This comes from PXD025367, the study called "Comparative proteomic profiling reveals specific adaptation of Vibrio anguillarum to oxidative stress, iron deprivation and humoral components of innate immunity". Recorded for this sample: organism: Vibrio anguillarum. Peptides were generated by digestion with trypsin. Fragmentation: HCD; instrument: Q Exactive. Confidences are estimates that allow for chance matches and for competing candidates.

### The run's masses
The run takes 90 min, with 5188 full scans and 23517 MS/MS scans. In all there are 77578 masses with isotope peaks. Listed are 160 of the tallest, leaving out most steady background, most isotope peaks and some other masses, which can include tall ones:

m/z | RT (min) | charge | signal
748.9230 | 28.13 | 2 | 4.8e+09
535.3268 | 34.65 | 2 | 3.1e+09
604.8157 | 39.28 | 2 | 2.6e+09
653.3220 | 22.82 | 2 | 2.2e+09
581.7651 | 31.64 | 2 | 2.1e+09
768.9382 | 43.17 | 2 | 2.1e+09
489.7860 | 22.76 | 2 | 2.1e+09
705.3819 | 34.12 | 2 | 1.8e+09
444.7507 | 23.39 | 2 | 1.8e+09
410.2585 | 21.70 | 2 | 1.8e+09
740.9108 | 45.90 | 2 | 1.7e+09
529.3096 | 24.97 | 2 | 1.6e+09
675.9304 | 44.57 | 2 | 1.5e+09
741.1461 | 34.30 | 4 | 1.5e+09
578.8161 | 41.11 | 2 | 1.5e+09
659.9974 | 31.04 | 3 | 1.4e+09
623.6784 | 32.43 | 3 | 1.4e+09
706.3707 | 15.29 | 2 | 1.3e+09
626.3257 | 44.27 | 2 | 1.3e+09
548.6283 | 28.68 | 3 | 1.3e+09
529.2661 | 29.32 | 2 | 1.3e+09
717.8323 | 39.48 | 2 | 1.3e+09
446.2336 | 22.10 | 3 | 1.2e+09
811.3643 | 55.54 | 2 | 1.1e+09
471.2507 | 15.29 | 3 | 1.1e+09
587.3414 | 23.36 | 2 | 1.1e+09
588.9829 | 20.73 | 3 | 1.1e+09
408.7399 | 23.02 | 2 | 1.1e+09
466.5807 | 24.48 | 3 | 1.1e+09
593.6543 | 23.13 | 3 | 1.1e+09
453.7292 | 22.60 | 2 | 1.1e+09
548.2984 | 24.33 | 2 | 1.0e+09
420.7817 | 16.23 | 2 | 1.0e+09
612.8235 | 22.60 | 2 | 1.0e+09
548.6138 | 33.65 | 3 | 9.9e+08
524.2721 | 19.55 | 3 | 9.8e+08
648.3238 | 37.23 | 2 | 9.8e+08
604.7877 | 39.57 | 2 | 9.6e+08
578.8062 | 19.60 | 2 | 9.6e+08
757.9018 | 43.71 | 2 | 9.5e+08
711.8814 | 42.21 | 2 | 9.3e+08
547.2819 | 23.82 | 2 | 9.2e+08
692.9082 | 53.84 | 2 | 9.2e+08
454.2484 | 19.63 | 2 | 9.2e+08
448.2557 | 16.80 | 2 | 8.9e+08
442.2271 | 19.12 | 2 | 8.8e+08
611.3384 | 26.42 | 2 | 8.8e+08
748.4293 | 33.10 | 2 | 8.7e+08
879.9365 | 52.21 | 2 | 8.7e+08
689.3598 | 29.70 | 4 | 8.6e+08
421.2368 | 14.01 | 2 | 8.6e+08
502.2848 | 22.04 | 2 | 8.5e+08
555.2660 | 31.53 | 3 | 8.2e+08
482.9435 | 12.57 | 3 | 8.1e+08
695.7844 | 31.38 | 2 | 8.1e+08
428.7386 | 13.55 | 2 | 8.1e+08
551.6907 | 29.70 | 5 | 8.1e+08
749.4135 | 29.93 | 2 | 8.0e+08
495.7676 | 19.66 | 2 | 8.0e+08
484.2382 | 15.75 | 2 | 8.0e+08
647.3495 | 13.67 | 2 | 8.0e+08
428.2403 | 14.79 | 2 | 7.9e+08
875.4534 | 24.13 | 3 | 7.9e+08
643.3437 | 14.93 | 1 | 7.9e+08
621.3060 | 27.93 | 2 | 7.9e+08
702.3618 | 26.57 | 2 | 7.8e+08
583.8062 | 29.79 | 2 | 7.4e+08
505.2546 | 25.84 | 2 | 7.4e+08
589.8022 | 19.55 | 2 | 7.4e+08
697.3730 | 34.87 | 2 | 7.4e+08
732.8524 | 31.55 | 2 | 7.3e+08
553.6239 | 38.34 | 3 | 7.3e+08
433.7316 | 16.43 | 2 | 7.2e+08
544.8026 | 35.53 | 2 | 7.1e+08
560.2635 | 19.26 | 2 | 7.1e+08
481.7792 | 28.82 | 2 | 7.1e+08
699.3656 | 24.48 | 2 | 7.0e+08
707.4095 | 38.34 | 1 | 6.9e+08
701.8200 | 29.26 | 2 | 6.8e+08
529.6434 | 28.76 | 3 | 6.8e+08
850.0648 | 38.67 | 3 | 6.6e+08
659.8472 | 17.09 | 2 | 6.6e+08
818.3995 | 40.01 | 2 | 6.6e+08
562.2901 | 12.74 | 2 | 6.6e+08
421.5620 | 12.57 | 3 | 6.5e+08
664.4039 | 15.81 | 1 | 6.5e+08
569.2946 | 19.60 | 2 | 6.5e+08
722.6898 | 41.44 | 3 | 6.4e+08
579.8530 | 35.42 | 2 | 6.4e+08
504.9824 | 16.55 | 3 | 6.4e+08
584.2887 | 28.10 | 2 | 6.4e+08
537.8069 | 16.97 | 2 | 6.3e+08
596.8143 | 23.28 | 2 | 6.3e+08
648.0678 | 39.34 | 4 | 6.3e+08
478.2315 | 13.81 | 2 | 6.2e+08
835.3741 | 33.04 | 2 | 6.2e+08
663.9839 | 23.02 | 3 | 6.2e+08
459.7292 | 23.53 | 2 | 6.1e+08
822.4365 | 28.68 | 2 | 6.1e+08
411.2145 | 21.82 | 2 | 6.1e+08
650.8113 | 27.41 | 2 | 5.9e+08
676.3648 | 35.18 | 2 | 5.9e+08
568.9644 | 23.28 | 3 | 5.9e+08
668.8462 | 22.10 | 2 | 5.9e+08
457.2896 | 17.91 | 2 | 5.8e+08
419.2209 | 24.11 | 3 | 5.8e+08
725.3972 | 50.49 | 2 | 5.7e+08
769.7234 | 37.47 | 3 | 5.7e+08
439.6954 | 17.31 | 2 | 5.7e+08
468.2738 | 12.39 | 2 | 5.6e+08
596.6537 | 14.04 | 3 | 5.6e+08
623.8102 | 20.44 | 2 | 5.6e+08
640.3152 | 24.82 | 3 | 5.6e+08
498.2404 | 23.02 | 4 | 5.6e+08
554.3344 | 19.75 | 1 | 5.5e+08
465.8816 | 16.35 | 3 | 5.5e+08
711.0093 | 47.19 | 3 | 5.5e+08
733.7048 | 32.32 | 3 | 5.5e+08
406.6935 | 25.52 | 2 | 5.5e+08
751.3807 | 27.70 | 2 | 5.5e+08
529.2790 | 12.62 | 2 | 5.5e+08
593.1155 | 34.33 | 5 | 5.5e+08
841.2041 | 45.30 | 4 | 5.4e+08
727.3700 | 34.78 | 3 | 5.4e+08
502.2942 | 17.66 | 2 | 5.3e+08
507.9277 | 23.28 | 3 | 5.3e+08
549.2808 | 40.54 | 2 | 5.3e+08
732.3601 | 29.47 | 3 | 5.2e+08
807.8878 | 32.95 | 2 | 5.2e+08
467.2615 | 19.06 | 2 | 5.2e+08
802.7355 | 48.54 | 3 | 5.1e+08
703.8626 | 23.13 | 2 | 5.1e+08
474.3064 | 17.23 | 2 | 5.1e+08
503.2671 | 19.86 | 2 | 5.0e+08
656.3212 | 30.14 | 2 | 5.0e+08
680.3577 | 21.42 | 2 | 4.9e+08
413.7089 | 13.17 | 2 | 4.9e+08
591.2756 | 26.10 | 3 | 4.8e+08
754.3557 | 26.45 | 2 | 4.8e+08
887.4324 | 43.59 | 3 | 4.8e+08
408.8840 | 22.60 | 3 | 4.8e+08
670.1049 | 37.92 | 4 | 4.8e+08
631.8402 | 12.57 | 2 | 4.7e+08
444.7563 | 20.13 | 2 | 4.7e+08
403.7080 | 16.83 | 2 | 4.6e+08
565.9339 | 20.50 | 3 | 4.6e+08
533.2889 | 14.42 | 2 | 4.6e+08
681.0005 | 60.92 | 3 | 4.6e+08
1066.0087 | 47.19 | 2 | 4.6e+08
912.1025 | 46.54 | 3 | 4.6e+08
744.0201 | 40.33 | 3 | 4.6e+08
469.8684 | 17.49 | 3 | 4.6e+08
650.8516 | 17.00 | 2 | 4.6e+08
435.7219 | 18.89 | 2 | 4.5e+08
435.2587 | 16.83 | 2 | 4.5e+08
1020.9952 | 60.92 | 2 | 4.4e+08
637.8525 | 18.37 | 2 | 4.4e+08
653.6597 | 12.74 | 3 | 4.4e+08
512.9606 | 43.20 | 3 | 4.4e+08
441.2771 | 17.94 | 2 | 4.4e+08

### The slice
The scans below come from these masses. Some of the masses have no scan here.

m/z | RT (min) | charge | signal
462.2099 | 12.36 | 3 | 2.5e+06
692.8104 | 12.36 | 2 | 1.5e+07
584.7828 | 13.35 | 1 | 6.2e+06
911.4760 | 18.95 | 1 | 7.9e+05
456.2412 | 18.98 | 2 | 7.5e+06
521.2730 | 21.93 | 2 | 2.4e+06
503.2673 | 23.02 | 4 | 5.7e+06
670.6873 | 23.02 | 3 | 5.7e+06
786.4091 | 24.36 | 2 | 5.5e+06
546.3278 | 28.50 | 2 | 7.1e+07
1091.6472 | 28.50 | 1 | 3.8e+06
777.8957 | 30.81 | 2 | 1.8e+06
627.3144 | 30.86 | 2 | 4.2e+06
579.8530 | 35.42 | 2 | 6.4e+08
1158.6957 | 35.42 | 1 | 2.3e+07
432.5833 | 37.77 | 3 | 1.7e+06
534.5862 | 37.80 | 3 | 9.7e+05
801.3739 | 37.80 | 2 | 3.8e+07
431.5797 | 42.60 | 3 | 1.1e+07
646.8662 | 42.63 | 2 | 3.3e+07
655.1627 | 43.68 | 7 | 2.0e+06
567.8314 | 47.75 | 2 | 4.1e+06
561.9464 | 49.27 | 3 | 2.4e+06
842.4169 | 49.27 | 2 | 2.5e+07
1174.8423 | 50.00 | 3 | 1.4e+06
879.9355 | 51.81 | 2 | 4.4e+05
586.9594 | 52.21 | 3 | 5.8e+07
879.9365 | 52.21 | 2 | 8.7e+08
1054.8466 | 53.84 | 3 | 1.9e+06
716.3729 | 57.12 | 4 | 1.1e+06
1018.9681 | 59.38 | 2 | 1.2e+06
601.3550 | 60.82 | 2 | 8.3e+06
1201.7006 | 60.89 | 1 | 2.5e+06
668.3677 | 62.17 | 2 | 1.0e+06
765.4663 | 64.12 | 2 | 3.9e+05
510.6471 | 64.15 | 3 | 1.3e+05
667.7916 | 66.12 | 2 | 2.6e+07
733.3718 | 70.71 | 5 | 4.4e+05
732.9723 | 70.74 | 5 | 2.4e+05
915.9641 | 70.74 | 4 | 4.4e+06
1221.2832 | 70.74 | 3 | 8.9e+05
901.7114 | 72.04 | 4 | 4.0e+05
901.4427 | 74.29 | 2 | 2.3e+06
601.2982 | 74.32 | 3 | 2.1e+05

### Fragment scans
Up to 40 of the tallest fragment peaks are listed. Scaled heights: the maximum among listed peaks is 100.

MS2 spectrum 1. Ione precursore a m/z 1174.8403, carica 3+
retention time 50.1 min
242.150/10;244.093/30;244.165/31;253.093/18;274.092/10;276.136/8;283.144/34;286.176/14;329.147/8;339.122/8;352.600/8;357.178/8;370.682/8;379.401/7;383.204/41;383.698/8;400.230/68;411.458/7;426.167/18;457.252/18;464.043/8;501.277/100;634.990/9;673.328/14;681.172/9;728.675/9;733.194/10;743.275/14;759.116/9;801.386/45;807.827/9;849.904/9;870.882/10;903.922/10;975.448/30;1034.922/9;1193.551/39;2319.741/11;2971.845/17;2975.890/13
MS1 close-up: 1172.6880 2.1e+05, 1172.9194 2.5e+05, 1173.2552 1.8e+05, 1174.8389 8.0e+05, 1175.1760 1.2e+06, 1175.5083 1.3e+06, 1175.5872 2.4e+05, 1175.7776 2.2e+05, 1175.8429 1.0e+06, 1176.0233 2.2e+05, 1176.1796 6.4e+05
Peak labels:
400.230	y3
501.277	y4
673.328	y6
801.386	y8
975.448	y10
1193.551	y12
253.093	b2
743.275	b7
383.204	y3-NH3
242.150	internal AGL
244.093	internal DAG
357.178	internal DAGL
426.167	internal FYD
Candidate: HDTGC(+57.02)TAGSGMDSMGVFYDAGLVFASSGAGDTPQR (0.60)

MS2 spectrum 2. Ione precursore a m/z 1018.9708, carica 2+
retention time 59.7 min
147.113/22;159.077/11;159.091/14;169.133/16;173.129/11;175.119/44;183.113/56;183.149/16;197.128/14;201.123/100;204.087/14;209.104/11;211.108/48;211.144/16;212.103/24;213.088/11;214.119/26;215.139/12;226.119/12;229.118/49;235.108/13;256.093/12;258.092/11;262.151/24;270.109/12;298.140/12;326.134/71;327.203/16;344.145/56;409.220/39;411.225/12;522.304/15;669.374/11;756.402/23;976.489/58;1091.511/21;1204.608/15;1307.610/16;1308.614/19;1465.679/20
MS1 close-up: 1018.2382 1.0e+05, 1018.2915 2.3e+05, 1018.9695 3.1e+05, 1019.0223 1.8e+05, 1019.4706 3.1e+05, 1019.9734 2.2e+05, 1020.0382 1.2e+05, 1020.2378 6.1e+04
Peak labels:
175.119	y1
262.151	y2
409.220	y3
522.304	y4
669.374	y5
756.402	y6
976.489	y8
1091.511	y9
1204.608	y10
1307.610	y11
1465.679	y13
229.118	b2
344.145	b3
211.108	b2-H2O
326.134	b3-H2O
201.123	a2
159.077	internal GT
235.108	internal SF
1308.614	y11 isotope
Candidate: EVDLDGTCLDGYSFIFSR (0.99)

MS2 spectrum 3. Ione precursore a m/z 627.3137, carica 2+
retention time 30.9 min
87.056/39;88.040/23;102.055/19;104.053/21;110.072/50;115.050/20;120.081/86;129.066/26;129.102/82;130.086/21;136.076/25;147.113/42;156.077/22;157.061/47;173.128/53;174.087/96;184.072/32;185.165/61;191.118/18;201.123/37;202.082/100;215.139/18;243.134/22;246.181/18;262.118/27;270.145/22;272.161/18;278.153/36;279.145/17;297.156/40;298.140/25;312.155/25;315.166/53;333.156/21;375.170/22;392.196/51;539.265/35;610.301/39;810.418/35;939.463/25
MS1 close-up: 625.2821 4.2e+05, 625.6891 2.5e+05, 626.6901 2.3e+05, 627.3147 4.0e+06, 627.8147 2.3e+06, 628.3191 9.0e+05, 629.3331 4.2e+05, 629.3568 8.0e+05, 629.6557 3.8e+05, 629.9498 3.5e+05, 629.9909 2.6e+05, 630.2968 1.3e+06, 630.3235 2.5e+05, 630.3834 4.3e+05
Peak labels:
147.113	y1
278.153	y2
392.196	y3
539.265	y4
610.301	y5
810.418	y7
939.463	y8
202.082	b2
315.166	b3
129.102	y1-H2O
130.086	y1-NH3
375.170	y3-NH3
184.072	b2-H2O
297.156	b3-H2O
298.140	b3-NH3
87.056	a1
174.087	a2
173.128	internal SL-CO
201.123	internal SL
215.139	internal LE-CO
243.134	internal LE
262.118	internal FN
272.161	internal SLA
333.156	internal AFN
102.055	imm. E
104.053	imm. M
120.081	imm. F
Candidate: NSLESLAFNMK (0.99)

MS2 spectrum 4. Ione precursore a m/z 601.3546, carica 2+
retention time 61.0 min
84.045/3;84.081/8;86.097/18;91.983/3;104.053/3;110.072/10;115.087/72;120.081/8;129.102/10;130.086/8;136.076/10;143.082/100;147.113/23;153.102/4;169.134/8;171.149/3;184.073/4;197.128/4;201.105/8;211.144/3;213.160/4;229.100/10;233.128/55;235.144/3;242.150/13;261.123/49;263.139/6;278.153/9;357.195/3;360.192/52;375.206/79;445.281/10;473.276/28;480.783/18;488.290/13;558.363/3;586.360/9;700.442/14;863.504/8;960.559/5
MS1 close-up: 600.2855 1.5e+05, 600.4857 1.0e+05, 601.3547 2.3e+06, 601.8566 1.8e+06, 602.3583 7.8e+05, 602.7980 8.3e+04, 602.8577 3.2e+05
Peak labels:
147.113	y1
278.153	y2
375.206	y3
488.290	y4
700.442	y6
863.504	y7
960.559	y8
480.783	y8++
143.082	b1
242.150	b2
129.102	y1-H2O
130.086	y1-NH3
261.123	y2-NH3
357.195	y3-H2O
115.087	a1
169.134	internal VP-CO
197.128	internal VP
201.105	internal PM-CO
211.144	internal IP
213.160	internal VI
229.100	internal PM
235.144	internal YV-CO
263.139	internal YV
360.192	internal VPY
473.276	internal PYVI
586.360	internal PYVII
84.081	imm. K-NH3
86.097	imm. L/I
104.053	imm. M
136.076	imm. Y
Candidate: (+43.01)-VVPYVIIPMK (0.90)

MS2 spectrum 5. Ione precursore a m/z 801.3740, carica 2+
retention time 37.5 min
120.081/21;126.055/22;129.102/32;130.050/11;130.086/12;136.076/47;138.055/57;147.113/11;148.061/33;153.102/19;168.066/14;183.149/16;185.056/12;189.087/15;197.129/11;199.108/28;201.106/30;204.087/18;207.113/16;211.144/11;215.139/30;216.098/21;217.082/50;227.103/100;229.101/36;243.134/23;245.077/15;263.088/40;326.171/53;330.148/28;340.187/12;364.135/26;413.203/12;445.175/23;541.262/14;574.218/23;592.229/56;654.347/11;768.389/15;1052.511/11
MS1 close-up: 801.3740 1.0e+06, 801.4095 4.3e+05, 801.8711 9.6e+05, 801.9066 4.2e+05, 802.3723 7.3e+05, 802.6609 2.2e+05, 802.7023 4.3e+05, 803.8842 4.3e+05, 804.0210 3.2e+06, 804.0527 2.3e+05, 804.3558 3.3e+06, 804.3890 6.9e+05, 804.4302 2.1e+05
Peak labels:
148.061	y1
263.088	y2
364.135	y3
592.229	y5
243.134	b2
340.187	b3
130.050	y1-H2O
245.077	y2-H2O
574.218	y5-H2O
215.139	a2
326.171	internal PEV
330.148	internal PMT
413.203	internal PEVS
445.175	internal PMTD
541.262	internal PEVSQ
654.347	internal PEVSQL
Candidate: LEPEVSQLNPMTDE (0.90)

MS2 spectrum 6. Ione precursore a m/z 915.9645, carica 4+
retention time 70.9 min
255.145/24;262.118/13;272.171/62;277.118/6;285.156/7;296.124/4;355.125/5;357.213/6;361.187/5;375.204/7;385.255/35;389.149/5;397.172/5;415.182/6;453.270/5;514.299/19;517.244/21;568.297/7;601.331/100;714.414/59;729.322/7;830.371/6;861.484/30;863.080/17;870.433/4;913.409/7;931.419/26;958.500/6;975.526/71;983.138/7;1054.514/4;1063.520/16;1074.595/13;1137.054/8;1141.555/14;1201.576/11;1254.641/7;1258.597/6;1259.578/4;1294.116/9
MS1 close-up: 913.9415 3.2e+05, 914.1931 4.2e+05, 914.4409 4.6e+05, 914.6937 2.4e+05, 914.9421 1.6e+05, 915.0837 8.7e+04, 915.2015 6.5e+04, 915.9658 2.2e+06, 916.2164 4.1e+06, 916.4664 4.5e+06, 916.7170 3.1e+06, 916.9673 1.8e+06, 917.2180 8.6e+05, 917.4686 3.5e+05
Peak labels:
272.171	y2
385.255	y3
514.299	y4
601.331	y5
714.414	y6
861.484	y7
975.526	y8
1074.595	y9
357.213	b3
517.244	b4
729.322	b6
830.371	b7
931.419	b8
1141.555	b10
1254.641	b11
870.433	b15++
1063.520	b18++
1137.054	b19++
1201.576	b20++
1258.597	b21++
1294.116	b22++
863.080	b22+++
983.138	b25+++
255.145	y2-NH3
958.500	y8-NH3
913.409	b8-H2O
1054.514	b18-H2O++
262.118	internal NF
277.118	internal EF
285.156	internal NAV
361.187	internal VNF
375.204	internal NFI
389.149	internal DLC(+57.02)
415.182	internal PDTT
453.270	internal PLLE
568.297	internal PLLED
Candidate: KDLC(+57.02)PDTTPLLEDQIEKEFENAVNFISEIPR (0.99)

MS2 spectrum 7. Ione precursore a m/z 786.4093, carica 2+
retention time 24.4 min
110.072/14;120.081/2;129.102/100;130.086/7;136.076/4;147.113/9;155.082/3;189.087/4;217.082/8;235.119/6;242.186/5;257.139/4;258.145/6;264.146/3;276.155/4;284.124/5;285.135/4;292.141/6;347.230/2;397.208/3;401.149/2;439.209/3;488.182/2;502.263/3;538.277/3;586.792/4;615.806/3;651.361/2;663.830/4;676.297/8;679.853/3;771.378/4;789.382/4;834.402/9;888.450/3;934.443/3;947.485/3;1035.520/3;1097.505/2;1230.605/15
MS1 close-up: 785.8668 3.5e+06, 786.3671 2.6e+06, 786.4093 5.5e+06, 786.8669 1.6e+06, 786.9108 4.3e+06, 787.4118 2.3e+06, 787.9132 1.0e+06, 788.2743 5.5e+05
Peak labels:
147.113	y1
347.230	y3
834.402	y7
947.485	y8
1230.605	y11
615.806	y11++
679.853	y12++
129.102	y1-H2O
130.086	y1-NH3
242.186	y2-H2O
Candidate: (+43.01)-GLKPGELPTC(+57.02)ESLK (0.40)

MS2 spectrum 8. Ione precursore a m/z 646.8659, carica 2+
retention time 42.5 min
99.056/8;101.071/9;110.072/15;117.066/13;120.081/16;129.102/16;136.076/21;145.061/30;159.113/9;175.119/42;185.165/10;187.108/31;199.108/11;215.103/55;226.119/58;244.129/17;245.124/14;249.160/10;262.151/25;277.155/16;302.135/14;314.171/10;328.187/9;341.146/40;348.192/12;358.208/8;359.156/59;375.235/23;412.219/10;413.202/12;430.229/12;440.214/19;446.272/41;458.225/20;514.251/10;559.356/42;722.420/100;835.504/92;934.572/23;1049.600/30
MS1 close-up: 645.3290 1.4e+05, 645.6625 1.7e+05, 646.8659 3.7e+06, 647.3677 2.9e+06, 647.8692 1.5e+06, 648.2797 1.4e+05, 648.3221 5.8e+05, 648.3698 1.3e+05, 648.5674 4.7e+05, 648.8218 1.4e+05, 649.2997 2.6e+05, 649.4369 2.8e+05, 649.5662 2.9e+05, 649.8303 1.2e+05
Peak labels:
175.119	y1
262.151	y2
375.235	y3
446.272	y4
559.356	y5
722.420	y6
835.504	y7
934.572	y8
1049.600	y9
145.061	b2
244.129	b3
359.156	b4
458.225	b5
245.124	y2-NH3
358.208	y3-NH3
226.119	b3-H2O
341.146	b4-H2O
440.214	b5-H2O
117.066	a2
430.229	a5
159.113	internal SV-CO
187.108	internal SV
215.103	internal VD
249.160	internal IY-CO
277.155	internal IY
302.135	internal SVD
314.171	internal VDV
328.187	internal DVI
348.192	internal YLA
136.076	imm. Y
Candidate: GSVDVIYLALSR (0.50) or GSVDVLYLALSR (0.50)
The I/L forms fit the peaks equally well.

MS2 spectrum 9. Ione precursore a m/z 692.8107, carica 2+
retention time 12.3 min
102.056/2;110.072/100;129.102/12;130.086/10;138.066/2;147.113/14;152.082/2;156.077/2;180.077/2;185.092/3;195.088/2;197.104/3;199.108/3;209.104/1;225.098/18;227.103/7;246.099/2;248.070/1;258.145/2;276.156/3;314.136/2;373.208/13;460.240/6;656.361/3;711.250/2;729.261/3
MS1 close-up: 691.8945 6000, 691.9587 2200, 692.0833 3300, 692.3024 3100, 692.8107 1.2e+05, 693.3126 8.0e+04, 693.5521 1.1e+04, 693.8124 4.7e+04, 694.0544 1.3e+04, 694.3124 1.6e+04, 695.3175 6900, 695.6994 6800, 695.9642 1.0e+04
Peak labels:
147.113	y1
276.156	y2
373.208	y3
460.240	y4
656.361	y6
225.098	b2
729.261	b6
129.102	y1-H2O
130.086	y1-NH3
258.145	y2-H2O
711.250	b6-H2O
197.104	a2
185.092	internal SP
199.108	internal EP-CO
227.103	internal EP
248.070	internal SC(+57.02)
314.136	internal SPE
102.056	imm. E
110.072	imm. H
Candidate: HSC(+57.02)NTEPVSPEK (0.99)

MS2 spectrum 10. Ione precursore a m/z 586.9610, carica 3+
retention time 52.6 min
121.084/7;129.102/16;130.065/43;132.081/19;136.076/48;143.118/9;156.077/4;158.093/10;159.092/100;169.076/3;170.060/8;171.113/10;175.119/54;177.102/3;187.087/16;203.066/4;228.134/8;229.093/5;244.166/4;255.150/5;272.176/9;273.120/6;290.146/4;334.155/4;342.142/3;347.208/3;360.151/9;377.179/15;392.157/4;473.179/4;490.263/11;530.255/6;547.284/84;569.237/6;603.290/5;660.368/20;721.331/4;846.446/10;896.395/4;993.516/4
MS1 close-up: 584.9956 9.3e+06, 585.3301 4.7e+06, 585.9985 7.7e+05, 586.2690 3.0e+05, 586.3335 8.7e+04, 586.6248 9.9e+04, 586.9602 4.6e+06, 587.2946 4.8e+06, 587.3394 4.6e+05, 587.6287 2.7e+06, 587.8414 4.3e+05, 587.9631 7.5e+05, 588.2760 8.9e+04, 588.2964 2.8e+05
Peak labels:
175.119	y1
290.146	y2
377.179	y3
490.263	y4
547.284	y5
660.368	y6
846.446	y7
993.516	y8
171.113	b2
228.134	b3
603.290	b6
158.093	y1-NH3
273.120	y2-NH3
360.151	y3-NH3
530.255	y5-NH3
896.395	b8-NH3
143.118	a2
203.066	internal SD
229.093	internal NN
334.155	internal FW
392.157	internal NNY
136.076	imm. Y
159.092	imm. W
Candidate: IGGFNNYFWIGLSDR (0.99)

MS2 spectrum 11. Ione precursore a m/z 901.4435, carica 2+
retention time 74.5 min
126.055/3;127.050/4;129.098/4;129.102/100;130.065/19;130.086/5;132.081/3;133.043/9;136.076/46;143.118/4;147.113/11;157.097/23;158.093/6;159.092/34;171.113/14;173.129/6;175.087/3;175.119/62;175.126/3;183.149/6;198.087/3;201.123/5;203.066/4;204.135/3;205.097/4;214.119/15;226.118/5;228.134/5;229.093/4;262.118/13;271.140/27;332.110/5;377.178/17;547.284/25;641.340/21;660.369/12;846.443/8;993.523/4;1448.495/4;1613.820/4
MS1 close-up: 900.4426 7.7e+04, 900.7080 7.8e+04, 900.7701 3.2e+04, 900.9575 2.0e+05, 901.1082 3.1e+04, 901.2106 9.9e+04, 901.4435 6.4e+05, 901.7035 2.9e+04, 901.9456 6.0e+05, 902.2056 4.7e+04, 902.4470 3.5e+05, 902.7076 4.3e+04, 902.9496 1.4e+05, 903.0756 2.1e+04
Against scan 10, this peptide measures about 43.01 Da heavier. The peaks in common include scan 10's y1, y3, y5, y6, y7 and y8. Moved by the same mass: scan 10's b2 to 214.119, b3 to 271.140.
Peak labels:
175.119	y1
377.178	y3
547.284	y5
660.369	y6
846.443	y7
993.523	y8
157.097	b1
214.119	b2
271.140	b3
158.093	y1-NH3
129.102	a1
143.118	internal IG-CO
171.113	internal IG
173.129	internal LS-CO
201.123	internal LS
203.066	internal SD
205.097	internal GF
229.093	internal NN
262.118	internal FN
136.076	imm. Y
159.092	imm. W
Candidate: (+43.01)-IGGFNNYFWIGLSDR (0.90)

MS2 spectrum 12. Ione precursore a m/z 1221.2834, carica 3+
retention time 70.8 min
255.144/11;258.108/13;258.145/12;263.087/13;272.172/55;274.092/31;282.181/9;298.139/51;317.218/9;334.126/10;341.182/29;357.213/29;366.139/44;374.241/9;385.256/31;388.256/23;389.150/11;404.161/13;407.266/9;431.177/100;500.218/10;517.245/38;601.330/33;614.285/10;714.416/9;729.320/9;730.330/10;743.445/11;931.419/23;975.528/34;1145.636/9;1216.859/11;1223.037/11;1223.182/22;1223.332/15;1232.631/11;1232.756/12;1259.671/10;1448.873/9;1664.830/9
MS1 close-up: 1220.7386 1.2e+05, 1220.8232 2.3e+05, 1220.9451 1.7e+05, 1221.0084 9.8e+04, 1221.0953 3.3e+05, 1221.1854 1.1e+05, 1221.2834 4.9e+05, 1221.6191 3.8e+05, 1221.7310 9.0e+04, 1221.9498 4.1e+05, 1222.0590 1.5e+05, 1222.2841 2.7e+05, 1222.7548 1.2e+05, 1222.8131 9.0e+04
Peak labels:
272.172	y2
385.256	y3
601.330	y5
714.416	y6
975.528	y8
1145.636	y10
1259.671	y11
1664.830	y14
357.213	b3
517.245	b4
729.320	b6
931.419	b8
255.144	y2-NH3
500.218	b4-NH3
389.150	internal DLC(+57.02)
730.330	b6 isotope
Candidate: KDLC(+57.02)PDTTPLLEDQIEKEFENAVNFISEIPR with an M+1 precursor (0.90)

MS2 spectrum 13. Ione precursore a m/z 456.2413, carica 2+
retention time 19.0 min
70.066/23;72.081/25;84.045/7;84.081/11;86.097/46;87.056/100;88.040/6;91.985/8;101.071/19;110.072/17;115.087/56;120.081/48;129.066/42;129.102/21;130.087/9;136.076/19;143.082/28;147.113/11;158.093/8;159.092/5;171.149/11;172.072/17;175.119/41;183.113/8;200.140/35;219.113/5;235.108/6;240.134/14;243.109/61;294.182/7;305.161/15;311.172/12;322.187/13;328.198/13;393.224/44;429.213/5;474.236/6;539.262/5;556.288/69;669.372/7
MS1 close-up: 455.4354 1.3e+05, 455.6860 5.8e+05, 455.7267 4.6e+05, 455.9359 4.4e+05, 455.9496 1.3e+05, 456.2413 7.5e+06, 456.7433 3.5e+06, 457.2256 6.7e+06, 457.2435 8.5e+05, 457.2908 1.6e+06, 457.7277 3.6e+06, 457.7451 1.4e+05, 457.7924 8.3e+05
Peak labels:
175.119	y1
322.187	y2
393.224	y3
556.288	y4
669.372	y5
129.066	b2
243.109	b3
158.093	y1-NH3
305.161	y2-NH3
539.262	y4-NH3
101.071	a2
172.072	internal GN
219.113	internal AF
235.108	internal YA
86.097	imm. L/I
87.056	imm. N
120.081	imm. F
136.076	imm. Y
Candidate: AGNIYAFR (0.99)

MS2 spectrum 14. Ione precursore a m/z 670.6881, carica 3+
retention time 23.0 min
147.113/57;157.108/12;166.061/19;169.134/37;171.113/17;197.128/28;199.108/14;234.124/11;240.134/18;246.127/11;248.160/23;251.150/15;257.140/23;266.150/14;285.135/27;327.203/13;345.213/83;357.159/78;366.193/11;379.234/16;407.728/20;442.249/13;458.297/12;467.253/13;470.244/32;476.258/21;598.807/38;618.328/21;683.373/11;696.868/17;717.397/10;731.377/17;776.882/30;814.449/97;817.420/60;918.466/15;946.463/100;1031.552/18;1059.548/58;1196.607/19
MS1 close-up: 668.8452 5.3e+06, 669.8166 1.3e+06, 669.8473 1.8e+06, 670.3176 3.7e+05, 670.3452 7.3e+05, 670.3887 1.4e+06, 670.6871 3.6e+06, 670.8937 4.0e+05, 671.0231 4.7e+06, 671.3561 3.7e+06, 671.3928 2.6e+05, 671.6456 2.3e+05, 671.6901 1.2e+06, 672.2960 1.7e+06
Peak labels:
147.113	y1
248.160	y2
345.213	y3
458.297	y4
618.328	y5
717.397	y6
814.449	y7
407.728	y7++
476.258	y8++
817.420	b7
946.463	b8
1059.548	b9
1196.607	b10
598.807	b10++
696.868	b12++
776.882	b13++
327.203	y3-H2O
467.253	y8-H2O++
918.466	y16-H2O++
1031.552	a9
169.134	internal PV-CO
171.113	internal PT-CO
197.128	internal PV
199.108	internal PT
251.150	internal IH
357.159	internal PVC(+57.02)
470.244	internal PVC(+57.02)L
Candidate: RPVTFTDEIHPVC(+57.02)LPTK (0.99)

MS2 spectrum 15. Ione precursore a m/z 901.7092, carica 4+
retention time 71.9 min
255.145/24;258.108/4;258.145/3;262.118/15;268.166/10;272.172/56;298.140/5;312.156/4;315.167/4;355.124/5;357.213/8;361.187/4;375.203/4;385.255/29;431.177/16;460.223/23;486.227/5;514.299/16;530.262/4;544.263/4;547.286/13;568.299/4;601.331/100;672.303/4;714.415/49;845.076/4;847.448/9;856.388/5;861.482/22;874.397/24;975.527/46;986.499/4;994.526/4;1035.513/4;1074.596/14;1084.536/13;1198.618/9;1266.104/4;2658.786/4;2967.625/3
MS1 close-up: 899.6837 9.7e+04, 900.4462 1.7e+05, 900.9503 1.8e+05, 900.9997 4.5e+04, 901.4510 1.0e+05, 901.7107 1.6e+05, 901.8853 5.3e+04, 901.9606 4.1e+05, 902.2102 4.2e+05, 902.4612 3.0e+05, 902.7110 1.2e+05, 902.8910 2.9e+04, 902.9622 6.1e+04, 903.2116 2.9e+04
Against scan 6, the neutral mass is about 57.02 Da lighter. Recurring here: scan 6's y2, y3, y4, y5, y6, y7, y8 and y9. Shifted by that mass: scan 6's b4 to 460.223, b6 to 672.303, b8 to 874.397, b10 to 1084.536.
Peak labels:
272.172	y2
385.255	y3
514.299	y4
601.331	y5
714.415	y6
861.482	y7
975.527	y8
1074.596	y9
357.213	b3
460.223	b4
672.303	b6
874.397	b8
486.227	b9++
1084.536	b10
255.145	y2-NH3
856.388	b8-H2O
258.145	internal EK
262.118	internal NF
361.187	internal VNF
375.203	internal NFI
568.299	internal PLLED
Candidate: KDLCPDTTPLLEDQIEKEFENAVNFISEIPR (0.90)

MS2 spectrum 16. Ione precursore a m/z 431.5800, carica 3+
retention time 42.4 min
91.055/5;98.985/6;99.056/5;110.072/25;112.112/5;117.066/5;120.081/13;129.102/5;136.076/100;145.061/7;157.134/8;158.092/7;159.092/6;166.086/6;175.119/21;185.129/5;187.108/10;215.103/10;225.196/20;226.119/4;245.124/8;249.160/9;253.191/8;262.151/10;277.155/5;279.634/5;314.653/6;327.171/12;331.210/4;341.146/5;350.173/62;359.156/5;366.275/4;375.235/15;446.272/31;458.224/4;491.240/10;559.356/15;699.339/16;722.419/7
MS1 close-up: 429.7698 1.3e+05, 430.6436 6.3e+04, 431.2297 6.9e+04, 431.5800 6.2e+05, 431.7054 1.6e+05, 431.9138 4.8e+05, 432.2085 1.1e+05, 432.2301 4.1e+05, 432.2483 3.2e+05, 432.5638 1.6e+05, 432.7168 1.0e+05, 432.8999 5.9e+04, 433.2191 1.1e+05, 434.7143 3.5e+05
Peak labels:
175.119	y1
262.151	y2
375.235	y3
446.272	y4
559.356	y5
722.419	y6
145.061	b2
359.156	b4
458.224	b5
158.092	y1-NH3
245.124	y2-NH3
226.119	b3-H2O
341.146	b4-H2O
117.066	a2
157.134	internal LA-CO
185.129	internal LA
187.108	internal SV
215.103	internal VD
249.160	internal IY-CO
277.155	internal IY
136.076	imm. Y
Candidate: GSVDVIYLALSR (0.50) or GSVDVLYLALSR (0.50)
The I/L forms fit the peaks equally well.

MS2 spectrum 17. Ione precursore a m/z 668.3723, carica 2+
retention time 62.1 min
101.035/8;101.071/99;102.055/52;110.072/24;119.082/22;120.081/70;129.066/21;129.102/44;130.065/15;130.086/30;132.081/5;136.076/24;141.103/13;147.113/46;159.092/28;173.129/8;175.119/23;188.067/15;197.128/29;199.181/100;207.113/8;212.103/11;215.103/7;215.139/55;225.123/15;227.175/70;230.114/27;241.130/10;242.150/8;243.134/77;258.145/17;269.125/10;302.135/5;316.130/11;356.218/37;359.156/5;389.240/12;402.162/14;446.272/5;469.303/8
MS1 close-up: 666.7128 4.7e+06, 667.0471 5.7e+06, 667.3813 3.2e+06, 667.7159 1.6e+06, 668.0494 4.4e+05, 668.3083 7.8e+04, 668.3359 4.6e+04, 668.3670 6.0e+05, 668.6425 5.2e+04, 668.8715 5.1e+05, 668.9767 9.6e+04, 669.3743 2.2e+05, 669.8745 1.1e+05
Peak labels:
175.119	y1
446.272	y4
101.035	b1
188.067	b2
402.162	b4
269.125	b3-H2O
136.076	imm. Y
Candidate: (+43.01)-GSVDVIYLALSR (0.15) or (+43.01)-GSVDVLYLALSR (0.15)
The I/L forms fit the peaks equally well.

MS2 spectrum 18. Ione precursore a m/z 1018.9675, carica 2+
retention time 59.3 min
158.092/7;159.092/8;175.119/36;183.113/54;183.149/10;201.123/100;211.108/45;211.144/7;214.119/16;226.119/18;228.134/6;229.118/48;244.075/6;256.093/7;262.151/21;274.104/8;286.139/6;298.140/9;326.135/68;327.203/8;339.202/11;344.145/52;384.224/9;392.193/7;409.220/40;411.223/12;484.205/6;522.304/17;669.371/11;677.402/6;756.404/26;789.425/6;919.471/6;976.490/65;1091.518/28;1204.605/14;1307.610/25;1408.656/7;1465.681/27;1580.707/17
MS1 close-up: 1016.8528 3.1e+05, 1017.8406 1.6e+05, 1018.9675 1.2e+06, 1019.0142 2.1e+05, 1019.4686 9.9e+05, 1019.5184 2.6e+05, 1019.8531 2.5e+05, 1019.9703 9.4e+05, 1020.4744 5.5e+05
The same precursor as scan 2 and at about the same time. Recurring here: scan 2's y4, y5, y6, y8, y9, y10, y11 and y13.
Peak labels:
175.119	y1
262.151	y2
409.220	y3
522.304	y4
669.371	y5
756.404	y6
919.471	y7
976.490	y8
1091.518	y9
1204.605	y10
1307.610	y11
1408.656	y12
1465.681	y13
1580.707	y14
229.118	b2
344.145	b3
158.092	y1-NH3
392.193	y3-NH3
211.108	b2-H2O
326.135	b3-H2O
201.123	a2
256.093	internal DGT-H2O
274.104	internal DGT
286.139	internal LDG
Candidate: EVDLDGTCLDGYSFIFSR (0.99)

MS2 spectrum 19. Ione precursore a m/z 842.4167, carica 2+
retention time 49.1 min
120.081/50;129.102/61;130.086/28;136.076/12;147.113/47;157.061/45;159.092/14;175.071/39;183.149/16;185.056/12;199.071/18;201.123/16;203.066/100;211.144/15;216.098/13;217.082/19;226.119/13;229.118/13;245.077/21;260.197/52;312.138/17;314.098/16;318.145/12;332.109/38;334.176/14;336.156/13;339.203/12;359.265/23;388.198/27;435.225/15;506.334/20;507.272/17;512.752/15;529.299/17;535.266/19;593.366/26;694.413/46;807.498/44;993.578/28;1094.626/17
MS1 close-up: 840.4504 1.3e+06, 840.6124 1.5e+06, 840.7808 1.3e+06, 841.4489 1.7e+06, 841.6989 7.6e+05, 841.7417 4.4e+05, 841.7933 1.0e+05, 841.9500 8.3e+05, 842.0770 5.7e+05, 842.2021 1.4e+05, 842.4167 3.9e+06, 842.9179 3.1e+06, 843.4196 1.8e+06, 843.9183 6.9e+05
Peak labels:
147.113	y1
260.197	y2
359.265	y3
506.334	y4
593.366	y5
694.413	y6
807.498	y7
993.578	y8
1094.626	y9
203.066	b2
332.109	b3
129.102	y1-H2O
130.086	y1-NH3
185.056	b2-H2O
314.098	b3-H2O
175.071	a2
199.071	internal ES-H2O
216.098	internal NT
217.082	internal ES
245.077	internal DE
318.145	internal TSF-H2O
334.176	internal SFV
336.156	internal TSF
435.225	internal TSFV
120.081	imm. F
159.092	imm. W
Candidate: SDESGNTWLTSFVLK (0.99)

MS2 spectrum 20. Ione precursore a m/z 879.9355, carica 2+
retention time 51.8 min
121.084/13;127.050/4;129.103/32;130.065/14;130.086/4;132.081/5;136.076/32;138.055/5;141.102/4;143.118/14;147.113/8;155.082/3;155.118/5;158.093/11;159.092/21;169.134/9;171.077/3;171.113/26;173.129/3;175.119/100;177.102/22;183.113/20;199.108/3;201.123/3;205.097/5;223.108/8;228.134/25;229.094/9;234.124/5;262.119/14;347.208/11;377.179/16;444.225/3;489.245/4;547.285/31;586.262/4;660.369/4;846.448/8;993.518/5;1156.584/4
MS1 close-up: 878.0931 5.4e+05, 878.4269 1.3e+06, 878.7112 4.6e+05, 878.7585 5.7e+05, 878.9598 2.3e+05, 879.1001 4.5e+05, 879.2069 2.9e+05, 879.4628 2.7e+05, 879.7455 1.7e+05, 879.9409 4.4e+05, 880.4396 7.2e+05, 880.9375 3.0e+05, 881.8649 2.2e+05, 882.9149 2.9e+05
Same neutral mass as scan 10, at another charge. The peaks in common include scan 10's b2, b3, y1, y3, y5, y6, y7 and y8.
Peak labels:
175.119	y1
377.179	y3
547.285	y5
660.369	y6
846.448	y7
993.518	y8
1156.584	y9
171.113	b2
228.134	b3
489.245	b5
158.093	y1-NH3
586.262	b6-NH3
143.118	a2
173.129	internal LS-CO
177.102	internal GF-CO
183.113	internal LS-H2O
201.123	internal LS
205.097	internal GF
229.094	internal NN
234.124	internal FN-CO
262.119	internal FN
136.076	imm. Y
159.092	imm. W
Candidate: IGGFNNYFWIGLSDR (0.99)

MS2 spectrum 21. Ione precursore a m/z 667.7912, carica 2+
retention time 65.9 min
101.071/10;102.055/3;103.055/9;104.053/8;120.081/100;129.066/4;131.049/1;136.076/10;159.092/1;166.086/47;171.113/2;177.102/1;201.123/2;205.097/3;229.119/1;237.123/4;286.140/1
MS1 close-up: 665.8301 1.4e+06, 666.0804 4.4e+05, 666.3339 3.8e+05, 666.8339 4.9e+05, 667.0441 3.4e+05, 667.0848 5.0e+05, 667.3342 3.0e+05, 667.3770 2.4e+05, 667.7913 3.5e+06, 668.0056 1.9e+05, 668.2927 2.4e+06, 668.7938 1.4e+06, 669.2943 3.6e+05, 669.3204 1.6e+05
Peak labels:
166.086	y1
237.123	y2
205.097	b2
177.102	a2
101.071	internal GA-CO
129.066	internal GA
171.113	internal LG
201.123	internal DL-CO
229.119	internal DL
286.140	internal DLG
104.053	imm. M
120.081	imm. F
Candidate: FGADSFGMDLGAF (0.40)

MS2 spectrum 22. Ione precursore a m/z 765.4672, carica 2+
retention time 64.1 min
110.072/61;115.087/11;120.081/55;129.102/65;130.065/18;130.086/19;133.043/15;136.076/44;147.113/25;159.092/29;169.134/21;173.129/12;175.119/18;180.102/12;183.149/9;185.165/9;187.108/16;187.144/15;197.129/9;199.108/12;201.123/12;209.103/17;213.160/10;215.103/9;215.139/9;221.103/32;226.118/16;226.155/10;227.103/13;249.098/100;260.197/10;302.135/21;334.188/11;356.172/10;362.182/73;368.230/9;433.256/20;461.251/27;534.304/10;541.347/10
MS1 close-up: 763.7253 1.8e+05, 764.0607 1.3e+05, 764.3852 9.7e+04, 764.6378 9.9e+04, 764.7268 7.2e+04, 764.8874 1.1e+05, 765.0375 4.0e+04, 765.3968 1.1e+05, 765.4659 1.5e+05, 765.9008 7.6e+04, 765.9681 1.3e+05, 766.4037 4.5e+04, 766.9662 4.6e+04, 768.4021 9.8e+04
Peak labels:
147.113	y1
260.197	y2
249.098	b2
362.182	b3
461.251	b4
129.102	y1-H2O
130.086	y1-NH3
221.103	a2
334.188	a3
433.256	a4
185.165	internal LV-CO
213.160	internal LV
110.072	imm. H
159.092	imm. W
Candidate: (-17.03)-QHLVLGLLWQVIK (0.90)

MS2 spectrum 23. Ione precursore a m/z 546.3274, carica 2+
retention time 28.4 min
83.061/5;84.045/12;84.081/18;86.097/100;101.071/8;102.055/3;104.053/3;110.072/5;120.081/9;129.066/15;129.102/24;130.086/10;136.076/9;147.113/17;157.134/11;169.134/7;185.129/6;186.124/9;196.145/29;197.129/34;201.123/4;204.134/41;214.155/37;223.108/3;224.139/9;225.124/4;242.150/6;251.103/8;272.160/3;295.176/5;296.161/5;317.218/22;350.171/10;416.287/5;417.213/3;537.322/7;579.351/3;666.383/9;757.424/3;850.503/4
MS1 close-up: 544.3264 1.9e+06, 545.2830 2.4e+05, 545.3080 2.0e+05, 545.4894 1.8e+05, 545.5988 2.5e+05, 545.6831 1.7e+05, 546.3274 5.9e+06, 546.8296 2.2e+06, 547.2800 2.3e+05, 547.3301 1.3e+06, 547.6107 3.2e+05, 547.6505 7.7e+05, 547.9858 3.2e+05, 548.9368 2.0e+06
Peak labels:
147.113	y1
204.134	y2
317.218	y3
416.287	y4
579.351	y5
666.383	y6
850.503	y8
242.150	b2
129.102	y1-H2O
130.086	y1-NH3
186.124	y2-H2O
224.139	b2-H2O
225.124	b2-NH3
295.176	b3-H2O
296.161	b3-NH3
757.424	b7-H2O
101.071	a1
214.155	a2
537.322	prec-H2O++
157.134	internal IA-CO
185.129	internal IA
201.123	internal LS
223.108	internal SY-CO
251.103	internal SY
272.160	internal ALS
350.171	internal SYV
84.045	imm. Q-NH3
84.081	imm. K-NH3
86.097	imm. L/I
136.076	imm. Y
Candidate: QIALSYVIGK (0.99)

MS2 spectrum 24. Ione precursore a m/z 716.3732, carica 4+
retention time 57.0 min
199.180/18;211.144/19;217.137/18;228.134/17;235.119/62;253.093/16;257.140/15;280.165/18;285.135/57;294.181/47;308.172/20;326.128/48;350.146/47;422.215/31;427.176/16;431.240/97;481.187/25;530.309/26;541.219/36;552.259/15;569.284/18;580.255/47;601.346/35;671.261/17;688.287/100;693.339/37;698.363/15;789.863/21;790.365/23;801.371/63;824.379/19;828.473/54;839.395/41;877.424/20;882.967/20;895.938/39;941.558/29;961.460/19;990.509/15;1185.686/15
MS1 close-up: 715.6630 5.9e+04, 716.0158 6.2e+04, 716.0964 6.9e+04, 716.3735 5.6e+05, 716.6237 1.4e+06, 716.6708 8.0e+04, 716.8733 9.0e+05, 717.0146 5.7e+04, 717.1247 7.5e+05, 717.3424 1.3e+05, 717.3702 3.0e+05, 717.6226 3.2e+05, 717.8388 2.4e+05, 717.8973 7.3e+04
Peak labels:
294.181	y2
431.240	y3
530.309	y4
601.346	y5
828.473	y7
941.558	y8
1185.686	y10
882.967	y15++
326.128	b3
427.176	b4
541.219	b5
688.287	b6
801.371	b7
789.863	b14++
839.395	b15++
895.938	b16++
961.460	b17++
698.363	y6-NH3
671.261	b6-NH3
211.144	internal LP
228.134	internal IN
235.119	internal PH
253.093	internal HD
257.140	internal HF-CO
285.135	internal HF
308.172	internal AVH
350.146	internal PHD
422.215	internal NAVH
481.187	internal PHDM
580.255	internal PHDMV
693.339	internal PHDMVL
790.365	b14++ isotope
Candidate: GHMTNFLPSIPHDMVLMLINAVHFK (0.99)

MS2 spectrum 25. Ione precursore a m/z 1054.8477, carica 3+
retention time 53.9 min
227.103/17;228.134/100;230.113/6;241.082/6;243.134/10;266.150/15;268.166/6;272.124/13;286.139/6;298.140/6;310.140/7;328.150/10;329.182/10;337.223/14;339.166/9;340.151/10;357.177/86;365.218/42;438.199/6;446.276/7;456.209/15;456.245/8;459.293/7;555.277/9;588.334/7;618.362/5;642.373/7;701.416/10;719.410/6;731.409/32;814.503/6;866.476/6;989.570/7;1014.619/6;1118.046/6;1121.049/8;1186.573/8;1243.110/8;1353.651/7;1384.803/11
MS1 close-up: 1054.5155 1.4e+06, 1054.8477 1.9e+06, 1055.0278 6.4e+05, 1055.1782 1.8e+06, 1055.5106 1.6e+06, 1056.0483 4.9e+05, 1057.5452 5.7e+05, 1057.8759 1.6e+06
Peak labels:
446.276	y3
731.409	y6
1353.651	y23++
228.134	b2
357.177	b3
456.245	b4
339.166	b3-H2O
340.151	b3-NH3
329.182	a3
227.103	internal PE
230.113	internal TQ
243.134	internal IE
286.139	internal PST
310.140	internal PET-H2O
328.150	internal PET
456.209	internal PETQ
555.277	internal PETQV
Candidate: NIEVPETQVATFEC(+57.02)EVSHFNVPSTWLK with an M+1 precursor (0.60)

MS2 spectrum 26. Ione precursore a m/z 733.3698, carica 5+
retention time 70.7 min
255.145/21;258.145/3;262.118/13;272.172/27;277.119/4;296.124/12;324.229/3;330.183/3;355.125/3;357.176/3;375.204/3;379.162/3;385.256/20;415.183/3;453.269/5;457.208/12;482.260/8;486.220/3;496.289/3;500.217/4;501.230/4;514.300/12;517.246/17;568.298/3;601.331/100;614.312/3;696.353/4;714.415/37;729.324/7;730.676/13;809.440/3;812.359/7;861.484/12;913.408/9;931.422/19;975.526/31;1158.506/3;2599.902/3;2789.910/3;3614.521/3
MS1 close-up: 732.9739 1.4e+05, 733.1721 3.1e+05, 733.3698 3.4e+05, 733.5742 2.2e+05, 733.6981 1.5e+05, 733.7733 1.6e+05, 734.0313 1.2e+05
Peak labels:
272.172	y2
385.256	y3
514.300	y4
601.331	y5
714.415	y6
861.484	y7
975.526	y8
517.246	b4
729.324	b6
931.422	b8
255.145	y2-NH3
496.289	y4-H2O
500.217	b4-NH3
812.359	b7-H2O
913.408	b8-H2O
457.208	b8-H2O++
258.145	internal EK
262.118	internal NF
277.119	internal EF
324.229	internal PLL
357.176	internal DQI
375.204	internal NFI
415.183	internal PDTT
453.269	internal PLLE
486.220	internal LEDQ
568.298	internal PLLED
696.353	internal PLLEDQ
Candidate: KDLC(+57.02)PDTTPLLEDQIEKEFENAVNFISEIPR with an M+2 precursor (0.80) or KDLC(+57.02)PDTTPLLEDQIEKEFEN(+0.98)AVNFISEIPR with an M+1 precursor (0.05)
The extra dalton could be deamidation or an isotope peak.

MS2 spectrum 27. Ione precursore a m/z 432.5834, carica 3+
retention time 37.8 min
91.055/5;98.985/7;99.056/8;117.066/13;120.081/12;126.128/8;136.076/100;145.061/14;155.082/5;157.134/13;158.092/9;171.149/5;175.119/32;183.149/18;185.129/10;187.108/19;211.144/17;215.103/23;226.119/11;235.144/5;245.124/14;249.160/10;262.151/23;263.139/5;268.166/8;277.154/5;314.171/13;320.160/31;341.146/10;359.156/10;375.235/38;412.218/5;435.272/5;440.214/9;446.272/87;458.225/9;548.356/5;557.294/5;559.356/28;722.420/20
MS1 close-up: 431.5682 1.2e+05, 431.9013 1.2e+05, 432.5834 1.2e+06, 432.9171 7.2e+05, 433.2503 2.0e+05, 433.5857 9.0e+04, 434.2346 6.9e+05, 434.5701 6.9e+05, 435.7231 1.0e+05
Peak labels:
175.119	y1
262.151	y2
375.235	y3
446.272	y4
559.356	y5
722.420	y6
145.061	b2
359.156	b4
458.225	b5
158.092	y1-NH3
245.124	y2-NH3
226.119	b3-H2O
341.146	b4-H2O
440.214	b5-H2O
117.066	a2
157.134	internal LA-CO
185.129	internal LA
187.108	internal SV
215.103	internal VD
249.160	internal IY-CO
277.154	internal IY
314.171	internal VDV
136.076	imm. Y
Candidate: GSVDVIYLALSR with an M+3 precursor (0.50) or GSVDVLYLALSR with an M+3 precursor (0.50)
The I/L forms fit the peaks equally well.

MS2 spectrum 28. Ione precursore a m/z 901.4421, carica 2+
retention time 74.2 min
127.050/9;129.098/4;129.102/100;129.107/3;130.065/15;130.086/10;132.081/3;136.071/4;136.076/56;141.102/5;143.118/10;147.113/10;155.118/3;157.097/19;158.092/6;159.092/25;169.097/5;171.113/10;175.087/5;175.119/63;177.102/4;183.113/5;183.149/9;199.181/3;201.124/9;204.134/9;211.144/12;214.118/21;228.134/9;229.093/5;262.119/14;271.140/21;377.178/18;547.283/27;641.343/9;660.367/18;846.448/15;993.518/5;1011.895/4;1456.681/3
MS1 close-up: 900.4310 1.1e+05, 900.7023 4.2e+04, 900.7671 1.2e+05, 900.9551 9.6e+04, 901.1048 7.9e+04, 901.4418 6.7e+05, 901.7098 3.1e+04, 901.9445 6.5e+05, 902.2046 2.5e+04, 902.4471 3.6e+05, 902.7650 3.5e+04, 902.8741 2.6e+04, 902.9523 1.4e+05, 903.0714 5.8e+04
The same precursor as scan 11 and at about the same time. Shared peaks include that scan's b2, b3, y1, y3, y5, y6, y7 and y8.
Peak labels:
175.119	y1
377.178	y3
547.283	y5
660.367	y6
846.448	y7
993.518	y8
157.097	b1
214.118	b2
271.140	b3
158.092	y1-NH3
129.102	a1
143.118	internal IG-CO
171.113	internal IG
183.113	internal LS-H2O
201.124	internal LS
229.093	internal NN
262.119	internal FN
136.076	imm. Y
159.092	imm. W
Candidate: (+43.01)-IGGFNNYFWIGLSDR (0.90)

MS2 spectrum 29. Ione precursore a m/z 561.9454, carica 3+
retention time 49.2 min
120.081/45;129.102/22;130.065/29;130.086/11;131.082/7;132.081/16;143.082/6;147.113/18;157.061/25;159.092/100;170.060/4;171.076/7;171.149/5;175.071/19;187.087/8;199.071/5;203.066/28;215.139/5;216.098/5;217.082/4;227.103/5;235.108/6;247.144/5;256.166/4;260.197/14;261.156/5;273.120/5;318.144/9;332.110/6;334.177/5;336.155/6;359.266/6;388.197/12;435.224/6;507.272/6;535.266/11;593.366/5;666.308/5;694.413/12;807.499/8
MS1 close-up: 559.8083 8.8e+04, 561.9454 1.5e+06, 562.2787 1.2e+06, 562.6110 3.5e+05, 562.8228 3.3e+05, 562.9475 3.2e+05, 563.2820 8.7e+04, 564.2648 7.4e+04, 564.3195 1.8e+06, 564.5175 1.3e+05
Same neutral mass as scan 19, at another charge and at about the same time. Recurring here: that scan's b2, b3, y1, y2, y3, y5, y6 and y7.
Peak labels:
147.113	y1
260.197	y2
359.266	y3
593.366	y5
694.413	y6
807.499	y7
203.066	b2
332.110	b3
129.102	y1-H2O
130.086	y1-NH3
175.071	a2
199.071	internal ES-H2O
215.139	internal LT
216.098	internal NT
217.082	internal ES
235.108	internal SF
247.144	internal FV
273.120	internal GNT
318.144	internal TSF-H2O
334.177	internal SFV
336.155	internal TSF
435.224	internal TSFV
120.081	imm. F
159.092	imm. W
Candidate: SDESGNTWLTSFVLK (0.99)

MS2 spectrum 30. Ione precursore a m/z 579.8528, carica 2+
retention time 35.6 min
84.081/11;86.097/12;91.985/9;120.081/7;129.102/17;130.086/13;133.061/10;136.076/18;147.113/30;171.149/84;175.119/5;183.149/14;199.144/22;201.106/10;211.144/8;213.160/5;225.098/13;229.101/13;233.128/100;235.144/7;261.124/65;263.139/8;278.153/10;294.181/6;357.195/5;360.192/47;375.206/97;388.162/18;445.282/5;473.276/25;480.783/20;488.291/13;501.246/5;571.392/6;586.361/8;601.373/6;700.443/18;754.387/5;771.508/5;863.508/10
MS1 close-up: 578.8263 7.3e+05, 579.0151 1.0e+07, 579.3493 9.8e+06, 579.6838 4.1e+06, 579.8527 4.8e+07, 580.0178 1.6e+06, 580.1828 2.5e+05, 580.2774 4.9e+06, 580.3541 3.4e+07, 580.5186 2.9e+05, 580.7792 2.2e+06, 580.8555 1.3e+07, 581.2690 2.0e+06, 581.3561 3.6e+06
Compared with scan 4, the neutral mass is about 43.00 Da lighter. The peaks in common include scan 4's y1, y2, y3, y4, y6, y7 and y8++. Moved by the same mass: that scan's b2 to 199.144.
Peak labels:
147.113	y1
278.153	y2
375.206	y3
488.291	y4
601.373	y5
700.443	y6
863.508	y7
480.783	y8++
199.144	b2
129.102	y1-H2O
130.086	y1-NH3
261.124	y2-NH3
357.195	y3-H2O
171.149	a2
183.149	internal IP-CO
201.106	internal PM-CO
211.144	internal IP
213.160	internal VI
229.101	internal PM
235.144	internal YV-CO
263.139	internal YV
360.192	internal VPY
473.276	internal PYVI
586.361	internal PYVII
84.081	imm. K-NH3
86.097	imm. L/I
136.076	imm. Y
Candidate: VVPYVIIPMK (0.99)

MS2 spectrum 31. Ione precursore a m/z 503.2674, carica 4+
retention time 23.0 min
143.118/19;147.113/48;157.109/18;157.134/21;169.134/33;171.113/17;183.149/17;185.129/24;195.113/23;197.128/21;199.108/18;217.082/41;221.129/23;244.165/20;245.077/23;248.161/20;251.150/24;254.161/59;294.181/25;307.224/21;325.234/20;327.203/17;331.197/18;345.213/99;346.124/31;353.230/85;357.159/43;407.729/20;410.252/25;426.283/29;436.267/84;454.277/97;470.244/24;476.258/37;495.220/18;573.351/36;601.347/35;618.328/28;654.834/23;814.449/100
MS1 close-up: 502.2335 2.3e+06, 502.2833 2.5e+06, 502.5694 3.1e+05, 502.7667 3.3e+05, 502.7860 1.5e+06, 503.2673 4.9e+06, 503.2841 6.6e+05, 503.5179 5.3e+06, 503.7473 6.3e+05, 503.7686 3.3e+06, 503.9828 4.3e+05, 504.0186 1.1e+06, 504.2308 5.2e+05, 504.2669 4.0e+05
The same neutral mass as scan 14, in a different charge state and at about the same time. Shared peaks include that scan's y1, y2, y3, y5, y7, y7++ and y8++.
Peak labels:
147.113	y1
248.161	y2
345.213	y3
618.328	y5
814.449	y7
407.729	y7++
476.258	y8++
654.834	y11++
254.161	b2
353.230	b3
454.277	b4
601.347	b5
327.203	y3-H2O
436.267	b4-H2O
325.234	a3
426.283	a4
573.351	a5
169.134	internal PV-CO
171.113	internal PT-CO
197.128	internal PV
199.108	internal PT
217.082	internal TD
245.077	internal DE
251.150	internal IH
346.124	internal TDE
357.159	internal PVC(+57.02)
470.244	internal PVC(+57.02)L
495.220	internal DEIH
Candidate: RPVTFTDEIHPVC(+57.02)LPTK (0.99)

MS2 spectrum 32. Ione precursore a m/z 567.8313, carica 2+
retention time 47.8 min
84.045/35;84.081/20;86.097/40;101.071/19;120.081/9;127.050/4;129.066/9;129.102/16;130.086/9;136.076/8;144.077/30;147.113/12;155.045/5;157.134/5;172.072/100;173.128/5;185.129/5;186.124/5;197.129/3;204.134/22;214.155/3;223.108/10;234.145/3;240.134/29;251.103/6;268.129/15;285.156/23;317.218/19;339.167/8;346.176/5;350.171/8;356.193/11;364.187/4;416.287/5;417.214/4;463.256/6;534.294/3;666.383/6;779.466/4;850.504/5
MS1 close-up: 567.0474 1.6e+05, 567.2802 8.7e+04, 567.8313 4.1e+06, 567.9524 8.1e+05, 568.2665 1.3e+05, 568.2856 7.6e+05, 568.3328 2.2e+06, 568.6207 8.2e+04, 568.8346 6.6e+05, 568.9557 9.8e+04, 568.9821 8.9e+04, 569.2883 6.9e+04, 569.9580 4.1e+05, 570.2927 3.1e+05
Against scan 23, this peptide measures about 43.01 Da heavier. The peaks in common include that scan's y1, y2, y3, y4, y6 and y8. Shifted by that mass: that scan's b2 to 285.156.
Peak labels:
147.113	y1
204.134	y2
317.218	y3
416.287	y4
666.383	y6
779.466	y7
850.504	y8
172.072	b1
285.156	b2
356.193	b3
129.102	y1-H2O
130.086	y1-NH3
186.124	y2-H2O
268.129	b2-NH3
339.167	b3-NH3
144.077	a1
157.134	internal IA-CO
185.129	internal IA
223.108	internal SY-CO
251.103	internal SY
346.176	internal LSY-H2O
350.171	internal SYV
364.187	internal LSY
463.256	internal LSYV
84.045	imm. Q-NH3
84.081	imm. K-NH3
86.097	imm. L/I
101.071	imm. Q
136.076	imm. Y
Candidate: (+43.01)-QIALSYVIGK (0.80)

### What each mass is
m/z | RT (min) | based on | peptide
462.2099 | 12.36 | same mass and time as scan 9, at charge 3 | HSC(+57.02)NTEPVSPEK
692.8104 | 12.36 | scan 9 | HSC(+57.02)NTEPVSPEK
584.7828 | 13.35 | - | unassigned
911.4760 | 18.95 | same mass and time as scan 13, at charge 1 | AGNIYAFR
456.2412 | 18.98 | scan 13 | AGNIYAFR
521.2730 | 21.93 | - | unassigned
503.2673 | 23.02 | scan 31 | RPVTFTDEIHPVC(+57.02)LPTK
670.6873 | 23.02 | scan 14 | RPVTFTDEIHPVC(+57.02)LPTK
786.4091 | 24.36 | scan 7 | (+43.01)-GLKPGELPTC(+57.02)ESLK (only a guess)
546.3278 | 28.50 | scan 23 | QIALSYVIGK
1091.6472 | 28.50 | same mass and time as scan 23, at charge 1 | QIALSYVIGK
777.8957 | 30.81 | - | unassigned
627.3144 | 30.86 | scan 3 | NSLESLAFNMK
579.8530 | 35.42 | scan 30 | VVPYVIIPMK
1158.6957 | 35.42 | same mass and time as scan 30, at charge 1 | VVPYVIIPMK
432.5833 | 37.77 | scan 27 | GSVDVIYLALSR with an M+3 precursor (I or L uncertain)
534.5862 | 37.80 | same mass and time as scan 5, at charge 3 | LEPEVSQLNPMTDE
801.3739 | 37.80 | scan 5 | LEPEVSQLNPMTDE
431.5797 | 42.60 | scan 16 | GSVDVIYLALSR (I or L uncertain)
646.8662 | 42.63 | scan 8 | GSVDVIYLALSR (I or L uncertain)
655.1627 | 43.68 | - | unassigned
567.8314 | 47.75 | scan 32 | (+43.01)-QIALSYVIGK (uncertain)
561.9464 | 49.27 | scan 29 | SDESGNTWLTSFVLK
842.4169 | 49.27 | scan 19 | SDESGNTWLTSFVLK
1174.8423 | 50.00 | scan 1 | HDTGC(+57.02)TAGSGMDSMGVFYDAGLVFASSGAGDTPQR (uncertain)
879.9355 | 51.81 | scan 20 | IGGFNNYFWIGLSDR
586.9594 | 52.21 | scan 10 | IGGFNNYFWIGLSDR
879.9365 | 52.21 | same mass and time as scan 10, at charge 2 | IGGFNNYFWIGLSDR
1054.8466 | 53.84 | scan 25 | NIEVPETQVATFEC(+57.02)EVSHFNVPSTWLK with an M+1 precursor (uncertain)
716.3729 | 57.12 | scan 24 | GHMTNFLPSIPHDMVLMLINAVHFK
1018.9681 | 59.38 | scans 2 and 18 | EVDLDGTCLDGYSFIFSR
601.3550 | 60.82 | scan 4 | (+43.01)-VVPYVIIPMK
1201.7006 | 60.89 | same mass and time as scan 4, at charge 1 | (+43.01)-VVPYVIIPMK
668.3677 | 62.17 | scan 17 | (+43.01)-GSVDVIYLALSR (only a guess)
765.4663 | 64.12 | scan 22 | (-17.03)-QHLVLGLLWQVIK
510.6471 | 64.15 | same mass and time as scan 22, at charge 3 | (-17.03)-QHLVLGLLWQVIK
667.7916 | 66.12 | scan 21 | FGADSFGMDLGAF (only a guess)
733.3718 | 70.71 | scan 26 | KDLC(+57.02)PDTTPLLEDQIEKEFENAVNFISEIPR with an M+2 precursor (uncertain)
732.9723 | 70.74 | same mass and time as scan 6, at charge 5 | KDLC(+57.02)PDTTPLLEDQIEKEFENAVNFISEIPR
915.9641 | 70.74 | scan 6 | KDLC(+57.02)PDTTPLLEDQIEKEFENAVNFISEIPR
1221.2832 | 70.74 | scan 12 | KDLC(+57.02)PDTTPLLEDQIEKEFENAVNFISEIPR with an M+1 precursor
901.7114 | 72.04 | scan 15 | KDLCPDTTPLLEDQIEKEFENAVNFISEIPR
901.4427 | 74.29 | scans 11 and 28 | (+43.01)-IGGFNNYFWIGLSDR
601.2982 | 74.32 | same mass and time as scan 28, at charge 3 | (+43.01)-IGGFNNYFWIGLSDR